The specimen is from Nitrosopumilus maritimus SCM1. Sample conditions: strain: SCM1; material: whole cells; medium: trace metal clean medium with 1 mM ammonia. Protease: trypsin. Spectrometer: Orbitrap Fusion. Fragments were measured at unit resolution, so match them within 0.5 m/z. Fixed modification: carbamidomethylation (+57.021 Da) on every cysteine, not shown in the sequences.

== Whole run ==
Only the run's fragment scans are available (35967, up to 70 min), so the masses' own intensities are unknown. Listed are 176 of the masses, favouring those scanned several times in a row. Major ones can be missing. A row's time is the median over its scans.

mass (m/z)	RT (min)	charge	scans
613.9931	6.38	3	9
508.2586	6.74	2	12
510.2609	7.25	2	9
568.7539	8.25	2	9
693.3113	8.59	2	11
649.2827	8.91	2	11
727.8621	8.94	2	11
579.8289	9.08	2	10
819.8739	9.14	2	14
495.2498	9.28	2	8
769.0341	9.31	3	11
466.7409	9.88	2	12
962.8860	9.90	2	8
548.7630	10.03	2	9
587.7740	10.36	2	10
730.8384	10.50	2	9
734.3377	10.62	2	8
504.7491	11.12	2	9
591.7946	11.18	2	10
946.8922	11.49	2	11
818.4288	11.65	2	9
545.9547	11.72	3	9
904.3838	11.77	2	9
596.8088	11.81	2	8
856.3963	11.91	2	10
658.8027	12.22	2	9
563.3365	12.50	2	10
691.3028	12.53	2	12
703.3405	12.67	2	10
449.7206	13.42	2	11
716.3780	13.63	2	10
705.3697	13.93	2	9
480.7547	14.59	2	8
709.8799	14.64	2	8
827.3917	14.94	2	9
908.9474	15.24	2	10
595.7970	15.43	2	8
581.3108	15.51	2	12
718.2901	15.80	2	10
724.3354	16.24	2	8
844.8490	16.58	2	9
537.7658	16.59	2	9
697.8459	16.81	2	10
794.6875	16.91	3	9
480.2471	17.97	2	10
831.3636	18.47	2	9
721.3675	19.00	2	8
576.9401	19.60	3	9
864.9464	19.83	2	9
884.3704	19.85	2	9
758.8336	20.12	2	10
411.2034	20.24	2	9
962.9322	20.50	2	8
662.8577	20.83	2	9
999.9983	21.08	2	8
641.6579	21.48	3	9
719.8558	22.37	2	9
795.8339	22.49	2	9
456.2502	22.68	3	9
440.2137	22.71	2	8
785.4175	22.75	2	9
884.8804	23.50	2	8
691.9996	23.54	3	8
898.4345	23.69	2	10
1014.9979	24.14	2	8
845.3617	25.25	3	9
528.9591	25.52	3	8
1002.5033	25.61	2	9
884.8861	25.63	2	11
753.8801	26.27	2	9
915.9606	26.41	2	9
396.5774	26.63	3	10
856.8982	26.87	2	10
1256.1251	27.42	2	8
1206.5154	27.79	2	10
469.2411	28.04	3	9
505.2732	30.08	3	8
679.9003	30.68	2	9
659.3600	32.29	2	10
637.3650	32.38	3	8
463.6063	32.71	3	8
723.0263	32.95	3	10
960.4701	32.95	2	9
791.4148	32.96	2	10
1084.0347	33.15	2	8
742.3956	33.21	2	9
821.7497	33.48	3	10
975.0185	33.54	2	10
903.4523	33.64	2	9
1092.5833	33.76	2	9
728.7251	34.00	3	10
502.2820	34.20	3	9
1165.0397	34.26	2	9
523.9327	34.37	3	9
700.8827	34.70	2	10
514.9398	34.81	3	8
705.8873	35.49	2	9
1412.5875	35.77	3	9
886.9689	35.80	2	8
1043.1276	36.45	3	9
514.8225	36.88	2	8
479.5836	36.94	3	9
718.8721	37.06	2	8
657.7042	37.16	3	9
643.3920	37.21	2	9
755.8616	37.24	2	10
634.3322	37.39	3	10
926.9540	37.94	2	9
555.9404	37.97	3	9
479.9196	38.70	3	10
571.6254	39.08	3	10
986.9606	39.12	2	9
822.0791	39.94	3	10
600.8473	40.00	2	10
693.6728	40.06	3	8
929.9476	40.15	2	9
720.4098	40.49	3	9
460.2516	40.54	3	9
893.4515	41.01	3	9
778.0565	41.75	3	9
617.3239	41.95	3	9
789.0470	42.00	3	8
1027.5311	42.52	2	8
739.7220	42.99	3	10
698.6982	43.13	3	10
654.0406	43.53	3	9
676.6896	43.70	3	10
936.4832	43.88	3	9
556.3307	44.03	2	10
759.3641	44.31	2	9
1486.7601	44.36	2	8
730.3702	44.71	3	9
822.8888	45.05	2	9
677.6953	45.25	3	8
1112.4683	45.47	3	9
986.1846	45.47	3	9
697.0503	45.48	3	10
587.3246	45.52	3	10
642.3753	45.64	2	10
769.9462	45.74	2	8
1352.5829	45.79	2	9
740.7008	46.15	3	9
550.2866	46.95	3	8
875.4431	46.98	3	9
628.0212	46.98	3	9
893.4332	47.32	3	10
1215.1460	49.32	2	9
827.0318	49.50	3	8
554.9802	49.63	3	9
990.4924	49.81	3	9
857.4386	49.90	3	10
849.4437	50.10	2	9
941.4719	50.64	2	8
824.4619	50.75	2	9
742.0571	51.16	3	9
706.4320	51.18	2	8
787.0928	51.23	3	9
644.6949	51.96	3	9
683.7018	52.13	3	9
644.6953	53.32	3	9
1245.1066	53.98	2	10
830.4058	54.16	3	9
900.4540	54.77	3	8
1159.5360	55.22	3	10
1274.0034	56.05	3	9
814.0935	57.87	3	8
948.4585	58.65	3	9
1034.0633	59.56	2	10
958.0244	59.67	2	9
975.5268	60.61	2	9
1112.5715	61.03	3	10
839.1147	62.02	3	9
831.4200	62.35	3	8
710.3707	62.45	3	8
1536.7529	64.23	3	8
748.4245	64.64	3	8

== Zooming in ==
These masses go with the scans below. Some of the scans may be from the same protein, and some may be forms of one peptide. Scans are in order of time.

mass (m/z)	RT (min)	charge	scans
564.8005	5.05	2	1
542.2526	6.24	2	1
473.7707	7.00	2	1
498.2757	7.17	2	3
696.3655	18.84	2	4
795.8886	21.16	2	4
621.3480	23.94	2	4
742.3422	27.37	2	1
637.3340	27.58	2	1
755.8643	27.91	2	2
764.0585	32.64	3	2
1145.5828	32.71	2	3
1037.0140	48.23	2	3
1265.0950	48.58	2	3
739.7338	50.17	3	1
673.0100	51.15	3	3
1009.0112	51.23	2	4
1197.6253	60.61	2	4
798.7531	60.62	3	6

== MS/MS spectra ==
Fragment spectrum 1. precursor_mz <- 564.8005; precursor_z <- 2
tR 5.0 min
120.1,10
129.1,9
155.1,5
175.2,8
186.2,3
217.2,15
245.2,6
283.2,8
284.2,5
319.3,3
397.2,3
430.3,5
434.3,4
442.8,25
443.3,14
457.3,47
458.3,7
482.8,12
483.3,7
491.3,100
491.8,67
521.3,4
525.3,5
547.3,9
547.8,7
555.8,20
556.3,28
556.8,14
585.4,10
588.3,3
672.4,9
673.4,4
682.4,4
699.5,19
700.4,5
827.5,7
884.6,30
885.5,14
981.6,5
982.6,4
Peak labels:
- y1, 175.2
- y4, 457.3
- y5, 585.4
- y6, 699.5
- y7, 827.5
- y8, 884.6
- y8^2+, 442.8
- y9, 981.6
- y9^2+, 491.3
- b2, 245.2
- b4, 430.3
- b6, 672.4
- y6-NH3, 682.4
- a2, 217.2
- precursor-H2O^2+, 555.8
- y4 isotope, 458.3
- b6 isotope, 673.4
- y6 isotope, 700.4
- y8 isotope, 885.5
- y9 isotope, 982.6
Peptide call: FPGQNKPGQR
How sure: 99%
Also possible: n/a
Source protein: Ribosomal protein S30 (Nmar_1387, A9A3M1)

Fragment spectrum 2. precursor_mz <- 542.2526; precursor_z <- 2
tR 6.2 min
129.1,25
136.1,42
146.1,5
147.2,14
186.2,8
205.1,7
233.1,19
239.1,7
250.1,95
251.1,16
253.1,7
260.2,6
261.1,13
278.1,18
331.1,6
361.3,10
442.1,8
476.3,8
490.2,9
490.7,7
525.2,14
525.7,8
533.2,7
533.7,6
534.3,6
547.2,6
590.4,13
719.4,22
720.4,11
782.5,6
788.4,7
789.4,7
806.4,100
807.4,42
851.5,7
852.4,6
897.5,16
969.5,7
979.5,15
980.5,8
Peak labels:
- y1, 147.2
- y3, 361.3
- y5, 590.4
- y6, 719.4
- y7, 806.4
- y8, 969.5
- b2, 278.1
- y1-H2O, 129.1
- y7-H2O, 788.4
- b2-NH3, 261.1
- a2, 250.1
- precursor-H2O^2+, 533.2
- imm(Y), 136.1
- y6 isotope, 720.4
- y7 isotope, 807.4
Peptide call: NYSENDTIK
How sure: 99%
Also possible: n/a
Source protein: UDP-glucose/GDP-mannose dehydrogenase (Nmar_0092, A9A131)

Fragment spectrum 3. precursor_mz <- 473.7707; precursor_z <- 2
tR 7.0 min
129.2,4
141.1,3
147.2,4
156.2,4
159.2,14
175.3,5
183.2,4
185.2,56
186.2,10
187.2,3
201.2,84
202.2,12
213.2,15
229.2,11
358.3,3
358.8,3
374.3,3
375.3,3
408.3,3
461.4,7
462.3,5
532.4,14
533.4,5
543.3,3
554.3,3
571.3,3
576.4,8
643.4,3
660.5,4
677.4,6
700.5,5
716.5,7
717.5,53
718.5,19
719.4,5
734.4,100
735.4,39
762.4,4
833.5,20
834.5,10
Peak labels:
- y1, 175.3
- y3, 375.3
- y5, 576.4
- y6, 677.4
- y7, 734.4
- y8, 833.5
- b2, 213.2
- y3-NH3, 358.3
- y6-NH3, 660.5
- y7-H2O, 716.5
- b6-H2O, 554.3
- a2, 185.2
- y7 isotope, 735.4
- y8 isotope, 834.5
Peptide call: IVGTNSSLR
How sure: 99%
Also possible: n/a
Source protein: Ribosomal protein S30 (Nmar_1387, A9A3M1)

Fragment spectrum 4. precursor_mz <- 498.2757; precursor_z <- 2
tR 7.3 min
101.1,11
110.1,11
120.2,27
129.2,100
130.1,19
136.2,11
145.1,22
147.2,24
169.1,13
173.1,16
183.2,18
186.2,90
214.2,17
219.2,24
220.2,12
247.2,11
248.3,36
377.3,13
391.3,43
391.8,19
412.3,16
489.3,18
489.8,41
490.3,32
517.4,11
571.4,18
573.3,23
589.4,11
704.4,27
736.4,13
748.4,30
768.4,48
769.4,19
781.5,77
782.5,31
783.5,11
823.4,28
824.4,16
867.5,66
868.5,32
Peak labels:
- y1, 147.2
- y2, 248.3
- y3, 377.3
- y4, 490.3
- y5, 589.4
- y6, 704.4
- y7, 867.5
- b6, 748.4
- y1-H2O, 129.2
- y5-H2O, 571.4
- a1, 101.1
- imm(Y), 136.2
- y7 isotope, 868.5
Peptide call: KYDVIETK
How sure: 99%
Also possible: n/a
Source protein: NAD(P)H dehydrogenase (Quinone) (Nmar_1170, A9A5R1)

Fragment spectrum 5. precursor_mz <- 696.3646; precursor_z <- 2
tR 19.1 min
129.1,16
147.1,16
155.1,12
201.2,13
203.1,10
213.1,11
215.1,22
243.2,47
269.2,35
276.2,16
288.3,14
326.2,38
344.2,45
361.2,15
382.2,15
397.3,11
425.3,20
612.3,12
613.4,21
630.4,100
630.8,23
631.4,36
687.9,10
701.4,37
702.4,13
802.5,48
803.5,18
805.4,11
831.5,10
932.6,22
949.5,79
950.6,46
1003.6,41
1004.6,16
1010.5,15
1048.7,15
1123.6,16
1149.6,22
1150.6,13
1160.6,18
Peak labels:
- y1, 147.1
- y7, 630.4
- y8, 701.4
- y9, 802.5
- y10, 949.5
- y11, 1048.7
- y12, 1149.6
- b2, 243.2
- b3, 344.2
- y1-H2O, 129.1
- y3-NH3, 288.3
- y7-H2O, 612.3
- y7-NH3, 613.4
- y13-H2O^2+, 630.8
- b3-H2O, 326.2
- b4-H2O, 425.3
- a2, 215.1
- a8, 831.5
- y8 isotope, 702.4
- y9 isotope, 803.5
- y10 isotope, 950.6
- y12 isotope, 1150.6
Peptide call: IETVFTAPGNGGTK
How sure: 99%
Also possible: n/a
Source protein: Phosphoribosylamine--glycine ligase (purD, A9A4N7)

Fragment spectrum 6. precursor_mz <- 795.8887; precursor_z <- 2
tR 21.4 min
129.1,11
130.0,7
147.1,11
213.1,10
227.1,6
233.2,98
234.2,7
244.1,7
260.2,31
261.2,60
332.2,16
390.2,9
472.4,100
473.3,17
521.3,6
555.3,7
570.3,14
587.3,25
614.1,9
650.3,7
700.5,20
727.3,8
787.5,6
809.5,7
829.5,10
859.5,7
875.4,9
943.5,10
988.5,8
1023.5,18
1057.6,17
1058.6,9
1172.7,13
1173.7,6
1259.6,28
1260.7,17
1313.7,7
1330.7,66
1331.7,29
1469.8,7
Peak labels:
- y1, 147.1
- y2, 260.2
- y5, 587.3
- y6, 700.5
- y7, 829.5
- y8, 943.5
- y9, 1057.6
- y10, 1172.7
- y11, 1259.6
- y12, 1330.7
- b2, 261.2
- b3, 332.2
- y1-H2O, 129.1
- y5-NH3, 570.3
- b2-NH3, 244.1
- a2, 233.2
- y4 or y8^2+, 472.4
- y9 isotope, 1058.6
- y10 isotope, 1173.7
- y11 isotope, 1260.7
Peptide call: FIASDNNEIDPDIK
How sure: 99%
Also possible: n/a
Source protein: UDP-glucose/GDP-mannose dehydrogenase (Nmar_0092, A9A131)

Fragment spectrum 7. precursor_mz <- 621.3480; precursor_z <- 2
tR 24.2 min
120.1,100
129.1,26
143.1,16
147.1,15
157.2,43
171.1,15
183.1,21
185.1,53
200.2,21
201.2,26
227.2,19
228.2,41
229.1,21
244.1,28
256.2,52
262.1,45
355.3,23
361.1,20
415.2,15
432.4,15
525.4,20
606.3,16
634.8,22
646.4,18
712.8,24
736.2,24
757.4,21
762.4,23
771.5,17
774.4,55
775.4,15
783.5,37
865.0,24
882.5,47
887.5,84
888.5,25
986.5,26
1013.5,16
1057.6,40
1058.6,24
Peak labels:
- y5, 646.4
- y6, 774.4
- y7, 887.5
- y8, 986.5
- y9, 1057.6
- b2, 185.1
- b3, 256.2
- b4, 355.3
- y6-NH3, 757.4
- a2, 157.2
- a3, 228.2
- y6 isotope, 775.4
- y7 isotope, 888.5
- y9 isotope, 1058.6
Peptide call: AIAVLQDEINR
How sure: 99%
Also possible: n/a
Source protein: Phosphate transport regulator (Nmar_1038, A9A3K2)

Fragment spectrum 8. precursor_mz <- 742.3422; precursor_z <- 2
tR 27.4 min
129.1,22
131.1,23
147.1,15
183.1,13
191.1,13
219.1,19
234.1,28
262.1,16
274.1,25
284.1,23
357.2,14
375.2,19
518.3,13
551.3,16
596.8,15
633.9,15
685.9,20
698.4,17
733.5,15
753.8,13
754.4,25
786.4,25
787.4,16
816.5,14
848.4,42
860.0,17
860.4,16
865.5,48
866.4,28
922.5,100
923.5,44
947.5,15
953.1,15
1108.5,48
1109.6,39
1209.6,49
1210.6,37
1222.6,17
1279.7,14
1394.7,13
Peak labels:
- y1, 147.1
- y8, 848.4
- y9, 947.5
- y11, 1222.6
- b2, 262.1
- y1-H2O, 129.1
- y2 or a2, 234.1
- precursor-H2O^2+, 733.5
Peptide call: NFDCVGIDIESSK
How sure: 90%
Also possible: LCTWGPTFEESR picked at isotope +1, probability 5%
More than one sequence is compatible with the scan.
Source protein: UDP-glucose/GDP-mannose dehydrogenase (Nmar_0092, A9A131)

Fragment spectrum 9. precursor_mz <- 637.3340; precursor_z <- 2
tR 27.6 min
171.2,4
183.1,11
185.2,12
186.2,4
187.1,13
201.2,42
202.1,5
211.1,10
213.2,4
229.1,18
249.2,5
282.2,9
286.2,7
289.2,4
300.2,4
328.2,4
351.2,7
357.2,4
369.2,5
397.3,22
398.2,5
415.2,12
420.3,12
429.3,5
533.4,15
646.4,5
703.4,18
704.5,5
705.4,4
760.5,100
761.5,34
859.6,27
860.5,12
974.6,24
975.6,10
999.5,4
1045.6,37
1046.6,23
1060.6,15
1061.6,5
Peak labels:
- y2, 289.2
- y3, 420.3
- y4, 533.4
- y5, 646.4
- y6, 703.4
- y7, 760.5
- y8, 859.6
- y9, 974.6
- y10, 1045.6
- b2, 229.1
- b3, 300.2
- b4, 415.2
- b2-H2O, 211.1
- b3-H2O, 282.2
- b4-H2O, 397.3
- a2, 201.2
- y6 isotope, 704.5
- y7 isotope, 761.5
- y8 isotope, 860.5
- y9 isotope, 975.6
- y10 isotope, 1046.6
Peptide call: EVADVGGLIMNR
How sure: 99%
Also possible: n/a
Source protein: Phosphate transport regulator (Nmar_1038, A9A3K2)

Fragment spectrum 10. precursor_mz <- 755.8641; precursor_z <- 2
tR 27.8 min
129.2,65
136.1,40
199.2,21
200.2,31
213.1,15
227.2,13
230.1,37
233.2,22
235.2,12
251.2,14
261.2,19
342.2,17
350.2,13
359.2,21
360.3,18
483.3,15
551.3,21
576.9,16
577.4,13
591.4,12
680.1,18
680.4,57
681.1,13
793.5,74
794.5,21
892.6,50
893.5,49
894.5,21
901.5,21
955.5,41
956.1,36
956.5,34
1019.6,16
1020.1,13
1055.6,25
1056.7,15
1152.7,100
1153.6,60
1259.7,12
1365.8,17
Peak labels:
- y4, 551.3
- y5, 680.4
- y6, 793.5
- y7, 892.6
- y8, 1055.6
- y9, 1152.7
- y9^2+, 576.9
- b2, 230.1
- b3, 359.2
- b2-NH3, 213.1
- b3-NH3, 342.2
- a5, 591.4
- imm(Y), 136.1
- y6 isotope, 794.5
- y8 isotope, 1056.7
- y9 isotope, 1153.6
Peptide call: DNEPYVLEYNVR
How sure: 99%
Also possible: n/a
Source protein: Phosphoribosylamine--glycine ligase (purD, A9A4N7)

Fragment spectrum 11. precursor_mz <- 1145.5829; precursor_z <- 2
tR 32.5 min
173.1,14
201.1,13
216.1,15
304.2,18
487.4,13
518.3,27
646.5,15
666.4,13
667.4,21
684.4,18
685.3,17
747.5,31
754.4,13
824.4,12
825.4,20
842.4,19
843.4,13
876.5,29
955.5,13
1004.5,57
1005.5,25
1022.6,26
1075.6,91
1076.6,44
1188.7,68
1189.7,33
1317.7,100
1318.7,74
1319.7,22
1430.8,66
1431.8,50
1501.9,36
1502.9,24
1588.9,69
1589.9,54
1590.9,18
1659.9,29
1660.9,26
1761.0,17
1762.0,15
Peak labels:
- y2, 304.2
- y4, 518.3
- y5, 646.5
- y6, 747.5
- y7, 876.5
- y8, 1004.5
- y9, 1075.6
- y10, 1188.7
- y11, 1317.7
- y12, 1430.8
- y13, 1501.9
- y14, 1588.9
- y15, 1659.9
- y16, 1761.0
- b2, 201.1
- b7-H2O, 684.4
- b9-H2O, 842.4
- b10-H2O, 955.5
- a2, 173.1
- y8 isotope, 1005.5
- y9 isotope, 1076.6
- y10 isotope, 1189.7
- y11 isotope, 1318.7
- y12 isotope, 1431.8
- y13 isotope, 1502.9
- y14 isotope, 1589.9
- y15 isotope, 1660.9
- y16 isotope, 1762.0
Peptide call: SLNTNTASAIELAQETQTIER
How sure: 99%
Also possible: n/a
Source protein: Phosphate transport regulator (Nmar_1038, A9A3K2)

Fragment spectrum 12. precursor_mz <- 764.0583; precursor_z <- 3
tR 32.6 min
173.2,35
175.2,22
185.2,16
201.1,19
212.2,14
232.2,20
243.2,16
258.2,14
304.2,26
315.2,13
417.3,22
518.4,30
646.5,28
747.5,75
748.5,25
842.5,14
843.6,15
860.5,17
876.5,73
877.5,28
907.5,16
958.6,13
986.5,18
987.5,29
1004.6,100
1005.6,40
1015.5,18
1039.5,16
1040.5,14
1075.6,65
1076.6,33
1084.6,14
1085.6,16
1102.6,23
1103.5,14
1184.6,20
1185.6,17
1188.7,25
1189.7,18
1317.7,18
The same neutral mass as scan 11, in a different charge state and at about the same time. The peaks in common include that scan's y4, y5, y6, y7, y8, y9, y10 and y11.
Peak labels:
- y1, 175.2
- y2, 304.2
- y3, 417.3
- y4, 518.4
- y5, 646.5
- y6, 747.5
- y7, 876.5
- y8, 1004.6
- y9, 1075.6
- y10, 1188.7
- y11, 1317.7
- b2, 201.1
- b3, 315.2
- b9, 860.5
- b11, 1102.6
- y8-H2O, 986.5
- y8-NH3, 987.5
- b9-H2O, 842.5
- b9-NH3, 843.6
- b11-H2O, 1084.6
- b11-NH3, 1085.6
- a2, 173.2
- y6 isotope, 748.5
- y7 isotope, 877.5
- y8 isotope, 1005.6
- y9 isotope, 1076.6
- b11 isotope, 1103.5
- y10 isotope, 1189.7
Peptide call: SLNTNTASAIELAQETQTIER
How sure: 99%
Also possible: n/a
Source protein: Phosphate transport regulator (Nmar_1038, A9A3K2)

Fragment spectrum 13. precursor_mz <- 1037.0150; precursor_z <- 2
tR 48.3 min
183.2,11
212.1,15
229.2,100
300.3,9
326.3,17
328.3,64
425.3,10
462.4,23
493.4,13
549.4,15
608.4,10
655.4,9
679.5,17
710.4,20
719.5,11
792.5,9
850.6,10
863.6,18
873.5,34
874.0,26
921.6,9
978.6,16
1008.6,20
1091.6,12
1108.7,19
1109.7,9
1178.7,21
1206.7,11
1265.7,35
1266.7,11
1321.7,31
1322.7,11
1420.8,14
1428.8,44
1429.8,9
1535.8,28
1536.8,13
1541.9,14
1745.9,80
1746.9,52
Peak labels:
- y4, 493.4
- y5, 608.4
- y6, 679.5
- y7, 792.5
- y8, 863.6
- y9, 978.6
- y10, 1091.6
- y11, 1206.7
- y12, 1321.7
- y13, 1420.8
- y14, 1535.8
- y16, 1745.9
- y16^2+, 873.5
- b2, 229.2
- b3, 328.3
- b4, 425.3
- b2-NH3, 212.1
- b8-NH3, 850.6
- a3, 300.3
- y12 isotope, 1322.7
- y14 isotope, 1536.8
- y16 isotope, 1746.9
Peptide call: NNVPIDVDDLDALADFAQK
How sure: 99%
Also possible: n/a
Source protein: Phosphoribosylamine--glycine ligase (purD, A9A4N7)

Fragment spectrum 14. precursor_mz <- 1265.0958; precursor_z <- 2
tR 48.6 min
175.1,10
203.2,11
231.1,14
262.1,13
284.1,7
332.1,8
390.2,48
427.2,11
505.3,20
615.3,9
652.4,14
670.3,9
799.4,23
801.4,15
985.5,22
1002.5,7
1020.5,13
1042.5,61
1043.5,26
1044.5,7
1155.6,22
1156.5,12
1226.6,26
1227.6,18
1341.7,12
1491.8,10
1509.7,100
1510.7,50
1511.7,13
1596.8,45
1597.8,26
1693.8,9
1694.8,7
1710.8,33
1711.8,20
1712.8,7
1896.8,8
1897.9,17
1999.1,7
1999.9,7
Peak labels:
- y1, 175.1
- y2, 262.1
- y4, 390.2
- y5, 505.3
- y6, 652.4
- y7, 799.4
- y9, 985.5
- y10, 1042.5
- y11, 1155.6
- y12, 1226.6
- y13, 1341.7
- y15, 1509.7
- y16, 1596.8
- y17, 1710.8
- y18, 1896.8
- b2, 231.1
- b9, 1020.5
- y15-H2O, 1491.8
- y17-NH3, 1693.8
- b6-H2O, 615.3
- b7-H2O, 801.4
- b9-H2O, 1002.5
- a2, 203.2
- y10 isotope, 1043.5
- y11 isotope, 1156.5
- y12 isotope, 1227.6
- y15 isotope, 1510.7
- y16 isotope, 1597.8
- y17-NH3 isotope, 1694.8
- y17 isotope, 1711.8
Peptide call: VMLSTTWNSPADALGGEFFDGASR
How sure: 99%
Also possible: n/a
Source protein: NAD(P)H dehydrogenase (Quinone) (Nmar_1170, A9A5R1)

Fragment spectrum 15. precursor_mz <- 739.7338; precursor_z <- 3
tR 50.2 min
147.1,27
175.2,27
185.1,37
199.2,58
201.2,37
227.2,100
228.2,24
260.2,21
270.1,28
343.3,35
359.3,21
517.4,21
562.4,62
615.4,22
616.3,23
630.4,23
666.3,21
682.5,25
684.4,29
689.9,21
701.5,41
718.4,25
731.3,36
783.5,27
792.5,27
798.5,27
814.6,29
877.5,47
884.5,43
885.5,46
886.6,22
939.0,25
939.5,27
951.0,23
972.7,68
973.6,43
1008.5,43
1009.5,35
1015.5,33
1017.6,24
Peak labels:
- y1, 147.1
- y3, 359.3
- y6, 701.5
- y7, 814.6
- y8, 885.5
- y9, 972.7
- b3, 270.1
- y6-NH3, 684.4
- a6, 615.4
- y8 isotope, 886.6
- y9 isotope, 973.6
Peptide call: GVIVCNSSDEAISAIQTILVK
How sure: 90%
Also possible: n/a
Source protein: Phosphoribosylamine--glycine ligase (purD, A9A4N7)

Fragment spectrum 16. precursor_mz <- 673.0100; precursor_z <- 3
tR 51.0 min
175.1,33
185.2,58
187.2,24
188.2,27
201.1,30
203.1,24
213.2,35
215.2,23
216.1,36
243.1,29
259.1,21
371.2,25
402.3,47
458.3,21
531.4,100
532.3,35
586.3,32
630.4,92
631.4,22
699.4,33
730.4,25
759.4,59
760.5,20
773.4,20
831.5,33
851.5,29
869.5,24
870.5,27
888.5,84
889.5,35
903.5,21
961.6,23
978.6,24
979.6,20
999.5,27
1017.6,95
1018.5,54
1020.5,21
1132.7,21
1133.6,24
Peak labels:
- y1, 175.1
- y3, 402.3
- y4, 531.4
- y5, 630.4
- y6, 759.4
- y7, 888.5
- y8, 1017.6
- b2, 216.1
- b4, 458.3
- b5, 586.3
- b6, 699.4
- y8-H2O, 999.5
- b8-H2O, 869.5
- a2, 188.2
- y7-H2O or b8-NH3, 870.5
- y4 isotope, 532.3
- y5 isotope, 631.4
- y6 isotope, 760.5
- y7 isotope, 889.5
- y8 isotope, 1018.5
Peptide call: NTLEQISTIEEEVENLR
How sure: 99%
Also possible: n/a
Source protein: Phosphate transport regulator (Nmar_1038, A9A3K2)

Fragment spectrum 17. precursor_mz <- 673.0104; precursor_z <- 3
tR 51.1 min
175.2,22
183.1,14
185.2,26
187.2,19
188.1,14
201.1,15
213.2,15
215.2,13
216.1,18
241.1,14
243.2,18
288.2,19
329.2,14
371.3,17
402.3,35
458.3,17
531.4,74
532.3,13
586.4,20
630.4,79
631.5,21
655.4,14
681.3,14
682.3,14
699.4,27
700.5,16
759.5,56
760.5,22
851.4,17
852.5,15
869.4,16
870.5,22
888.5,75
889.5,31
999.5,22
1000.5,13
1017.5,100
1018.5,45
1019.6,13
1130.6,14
The same precursor as scan 16 and at about the same time. Recurring here: that scan's b6, y1, y3, y4, y5, y6, y7 and y8.
Peak labels:
- y1, 175.2
- y2, 288.2
- y3, 402.3
- y4, 531.4
- y5, 630.4
- y6, 759.5
- y7, 888.5
- y8, 1017.5
- y9, 1130.6
- b2, 216.1
- b3, 329.2
- b4, 458.3
- b5, 586.4
- b6, 699.4
- y8-H2O, 999.5
- b6-H2O, 681.3
- b8-H2O, 869.4
- y7-H2O or b8-NH3, 870.5
- y4 isotope, 532.3
- y5 isotope, 631.5
- b6 isotope, 700.5
- y6 isotope, 760.5
- y7 isotope, 889.5
- y8 isotope, 1018.5
Peptide call: NTLEQISTIEEEVENLR
How sure: 99%
Also possible: n/a
Source protein: Phosphate transport regulator (Nmar_1038, A9A3K2)

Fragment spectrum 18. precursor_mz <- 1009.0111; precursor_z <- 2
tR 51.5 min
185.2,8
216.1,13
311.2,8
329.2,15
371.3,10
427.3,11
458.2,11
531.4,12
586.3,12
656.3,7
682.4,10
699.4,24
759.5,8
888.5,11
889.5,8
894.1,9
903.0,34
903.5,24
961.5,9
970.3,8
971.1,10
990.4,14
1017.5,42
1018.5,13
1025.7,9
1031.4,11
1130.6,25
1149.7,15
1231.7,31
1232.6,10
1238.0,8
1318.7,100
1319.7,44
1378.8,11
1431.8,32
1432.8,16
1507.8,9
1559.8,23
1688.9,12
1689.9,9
Same neutral mass as scan 16, at another charge. The peaks in common include scan 16's b2, b4, b5, b6, y4, y6, y7 and y8.
Peak labels:
- y4, 531.4
- y6, 759.5
- y7, 888.5
- y8, 1017.5
- y9, 1130.6
- y10, 1231.7
- y11, 1318.7
- y12, 1431.8
- y13, 1559.8
- y14, 1688.9
- b2, 216.1
- b3, 329.2
- b4, 458.2
- b5, 586.3
- b6, 699.4
- b3-H2O, 311.2
- b6-NH3, 682.4
- y7 isotope, 889.5
- y8 isotope, 1018.5
- y10 isotope, 1232.6
- y11 isotope, 1319.7
- y12 isotope, 1432.8
- y14 isotope, 1689.9
Peptide call: NTLEQISTIEEEVENLR
How sure: 99%
Also possible: n/a
Source protein: Phosphate transport regulator (Nmar_1038, A9A3K2)

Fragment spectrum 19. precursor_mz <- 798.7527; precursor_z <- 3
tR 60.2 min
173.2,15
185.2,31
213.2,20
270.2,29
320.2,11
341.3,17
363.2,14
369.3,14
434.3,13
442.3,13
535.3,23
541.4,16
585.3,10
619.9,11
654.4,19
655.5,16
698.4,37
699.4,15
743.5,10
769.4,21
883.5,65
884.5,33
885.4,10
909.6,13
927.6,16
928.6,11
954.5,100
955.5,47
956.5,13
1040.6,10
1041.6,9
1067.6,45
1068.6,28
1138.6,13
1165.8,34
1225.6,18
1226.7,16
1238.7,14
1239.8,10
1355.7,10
Peak labels:
- y3, 363.2
- y4, 434.3
- y5, 535.3
- y6, 698.4
- y7, 769.4
- y8, 883.5
- y9, 954.5
- y10, 1067.6
- y11, 1138.6
- y12, 1225.6
- b2, 213.2
- b3, 270.2
- b4, 369.3
- b6, 541.4
- b7, 654.4
- b10, 927.6
- b11, 1040.6
- b12^2+, 585.3
- b10-H2O, 909.6
- b13-H2O, 1238.7
- b13-H2O^2+, 619.9
- a2, 185.2
- a4, 341.3
- a5 or y8^2+, 442.3
- y6 isotope, 699.4
- y8 isotope, 884.5
- b10 isotope, 928.6
- y9 isotope, 955.5
- y10 isotope, 1068.6
- y12 isotope, 1226.7
- b13-H2O isotope, 1239.8
Peptide call: VLGVTALGDTLESAIANAYTASEK
How sure: 99%
Also possible: n/a
Source protein: Phosphoribosylamine--glycine ligase (purD, A9A4N7)

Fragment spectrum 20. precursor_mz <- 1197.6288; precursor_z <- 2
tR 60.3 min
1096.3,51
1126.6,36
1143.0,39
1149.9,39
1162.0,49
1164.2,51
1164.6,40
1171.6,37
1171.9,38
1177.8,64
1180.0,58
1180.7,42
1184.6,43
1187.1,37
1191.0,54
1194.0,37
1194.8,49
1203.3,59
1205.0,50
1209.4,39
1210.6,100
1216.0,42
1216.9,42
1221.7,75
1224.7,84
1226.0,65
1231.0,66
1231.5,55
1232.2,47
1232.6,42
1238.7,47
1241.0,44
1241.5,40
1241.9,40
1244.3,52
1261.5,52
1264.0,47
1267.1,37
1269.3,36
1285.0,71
Peak labels: none made
Peptide call: VLGVTALGDTLESAIANAYTASEK
How sure: 60%
Also possible: n/a
Source protein: Phosphoribosylamine--glycine ligase (purD, A9A4N7), if the peptide is right

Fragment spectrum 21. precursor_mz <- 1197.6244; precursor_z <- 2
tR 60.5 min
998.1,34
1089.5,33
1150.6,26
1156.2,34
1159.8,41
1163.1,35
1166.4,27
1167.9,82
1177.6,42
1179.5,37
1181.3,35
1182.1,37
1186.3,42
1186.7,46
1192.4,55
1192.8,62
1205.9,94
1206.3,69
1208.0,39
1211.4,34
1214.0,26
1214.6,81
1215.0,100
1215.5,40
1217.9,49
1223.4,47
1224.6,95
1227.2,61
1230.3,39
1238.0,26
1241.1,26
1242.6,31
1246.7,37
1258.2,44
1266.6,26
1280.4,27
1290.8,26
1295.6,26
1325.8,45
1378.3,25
Peak labels: none made
Peptide call: VLGVTALGDTLESAIANAYTASEK
How sure: 60%
Also possible: n/a
Source protein: Phosphoribosylamine--glycine ligase (purD, A9A4N7), if the peptide is right

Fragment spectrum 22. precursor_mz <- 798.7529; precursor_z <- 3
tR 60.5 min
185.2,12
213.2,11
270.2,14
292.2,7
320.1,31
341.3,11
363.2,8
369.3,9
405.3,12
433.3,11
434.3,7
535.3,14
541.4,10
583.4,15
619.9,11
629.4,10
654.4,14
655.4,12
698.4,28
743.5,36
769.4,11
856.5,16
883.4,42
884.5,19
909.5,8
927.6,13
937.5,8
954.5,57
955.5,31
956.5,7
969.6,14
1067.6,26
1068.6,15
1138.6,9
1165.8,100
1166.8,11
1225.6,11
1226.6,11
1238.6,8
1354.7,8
Same precursor as scan 19 and at about the same time. Shared peaks include scan 19's y5, y6, y7, y8, y9, y10, y11 and y12.
Peak labels:
- y3, 363.2
- y4, 434.3
- y5, 535.3
- y6, 698.4
- y7, 769.4
- y8, 883.4
- y9, 954.5
- y10, 1067.6
- y11, 1138.6
- y12, 1225.6
- y13, 1354.7
- b2, 213.2
- b3, 270.2
- b4, 369.3
- b6, 541.4
- b7, 654.4
- b10, 927.6
- y9-NH3, 937.5
- b10-H2O, 909.5
- b13-H2O, 1238.6
- b13-H2O^2+, 619.9
- a2, 185.2
- a4, 341.3
- y8 isotope, 884.5
- y9 isotope, 955.5
- y10 isotope, 1068.6
Peptide call: VLGVTALGDTLESAIANAYTASEK
How sure: 99%
Also possible: n/a
Source protein: Phosphoribosylamine--glycine ligase (purD, A9A4N7)

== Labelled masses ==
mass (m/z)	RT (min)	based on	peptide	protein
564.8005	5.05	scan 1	FPGQNKPGQR	Ribosomal protein S30 (A9A3M1)
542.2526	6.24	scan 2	NYSENDTIK	UDP-glucose/GDP-mannose dehydrogenase (A9A131)
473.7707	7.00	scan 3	IVGTNSSLR	Ribosomal protein S30 (A9A3M1)
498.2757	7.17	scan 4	KYDVIETK	NAD(P)H dehydrogenase (Quinone) (A9A5R1)
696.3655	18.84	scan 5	IETVFTAPGNGGTK	purD
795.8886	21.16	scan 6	FIASDNNEIDPDIK	UDP-glucose/GDP-mannose dehydrogenase (A9A131)
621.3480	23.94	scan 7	AIAVLQDEINR	Phosphate transport regulator (A9A3K2)
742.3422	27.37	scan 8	NFDCVGIDIESSK	UDP-glucose/GDP-mannose dehydrogenase (A9A131)
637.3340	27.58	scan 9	EVADVGGLIMNR	Phosphate transport regulator (A9A3K2)
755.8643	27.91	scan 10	DNEPYVLEYNVR	purD
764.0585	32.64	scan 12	SLNTNTASAIELAQETQTIER	Phosphate transport regulator (A9A3K2)
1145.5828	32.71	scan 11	SLNTNTASAIELAQETQTIER	Phosphate transport regulator (A9A3K2)
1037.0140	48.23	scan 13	NNVPIDVDDLDALADFAQK	purD
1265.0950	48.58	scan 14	VMLSTTWNSPADALGGEFFDGASR	NAD(P)H dehydrogenase (Quinone) (A9A5R1)
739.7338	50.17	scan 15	GVIVCNSSDEAISAIQTILVK	purD
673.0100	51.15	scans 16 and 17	NTLEQISTIEEEVENLR	Phosphate transport regulator (A9A3K2)
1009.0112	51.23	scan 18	NTLEQISTIEEEVENLR	Phosphate transport regulator (A9A3K2)
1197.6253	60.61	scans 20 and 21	VLGVTALGDTLESAIANAYTASEK (uncertain)	purD, if the peptide is right
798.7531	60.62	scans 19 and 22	VLGVTALGDTLESAIANAYTASEK	purD

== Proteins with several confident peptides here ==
- Scans 1 and 3: 2 peptides of Ribosomal protein S30 (Nmar_1387, A9A3M1). These scans cover residues 25-33 and 47-56 of its 60 residues.
- Scans 2, 6 and 8: 3 peptides of UDP-glucose/GDP-mannose dehydrogenase (Nmar_0092, A9A131). These scans cover residues 23-35, 38-46 and 123-136 of its 246 residues.
- Scans 4 and 14: 2 peptides of NAD(P)H dehydrogenase (Quinone) (Nmar_1170, A9A5R1). These scans cover residues 35-42 and 109-132 of its 181 residues.
- Scans 5, 10, 13, 15, 19 and 22: 5 peptides of Phosphoribosylamine--glycine ligase (purD, A9A4N7). These scans cover residues 27-59, 150-170, 274-285 and 378-401 of its 421 residues. Scans 20 and 21 may belong here too.
- Scans 7, 9, 11, 12, 16, 17 and 18: 4 peptides of Phosphate transport regulator (Nmar_1038, A9A3K2). These scans cover residues 14-24, 49-65, 71-82 and 143-163 of its 217 residues.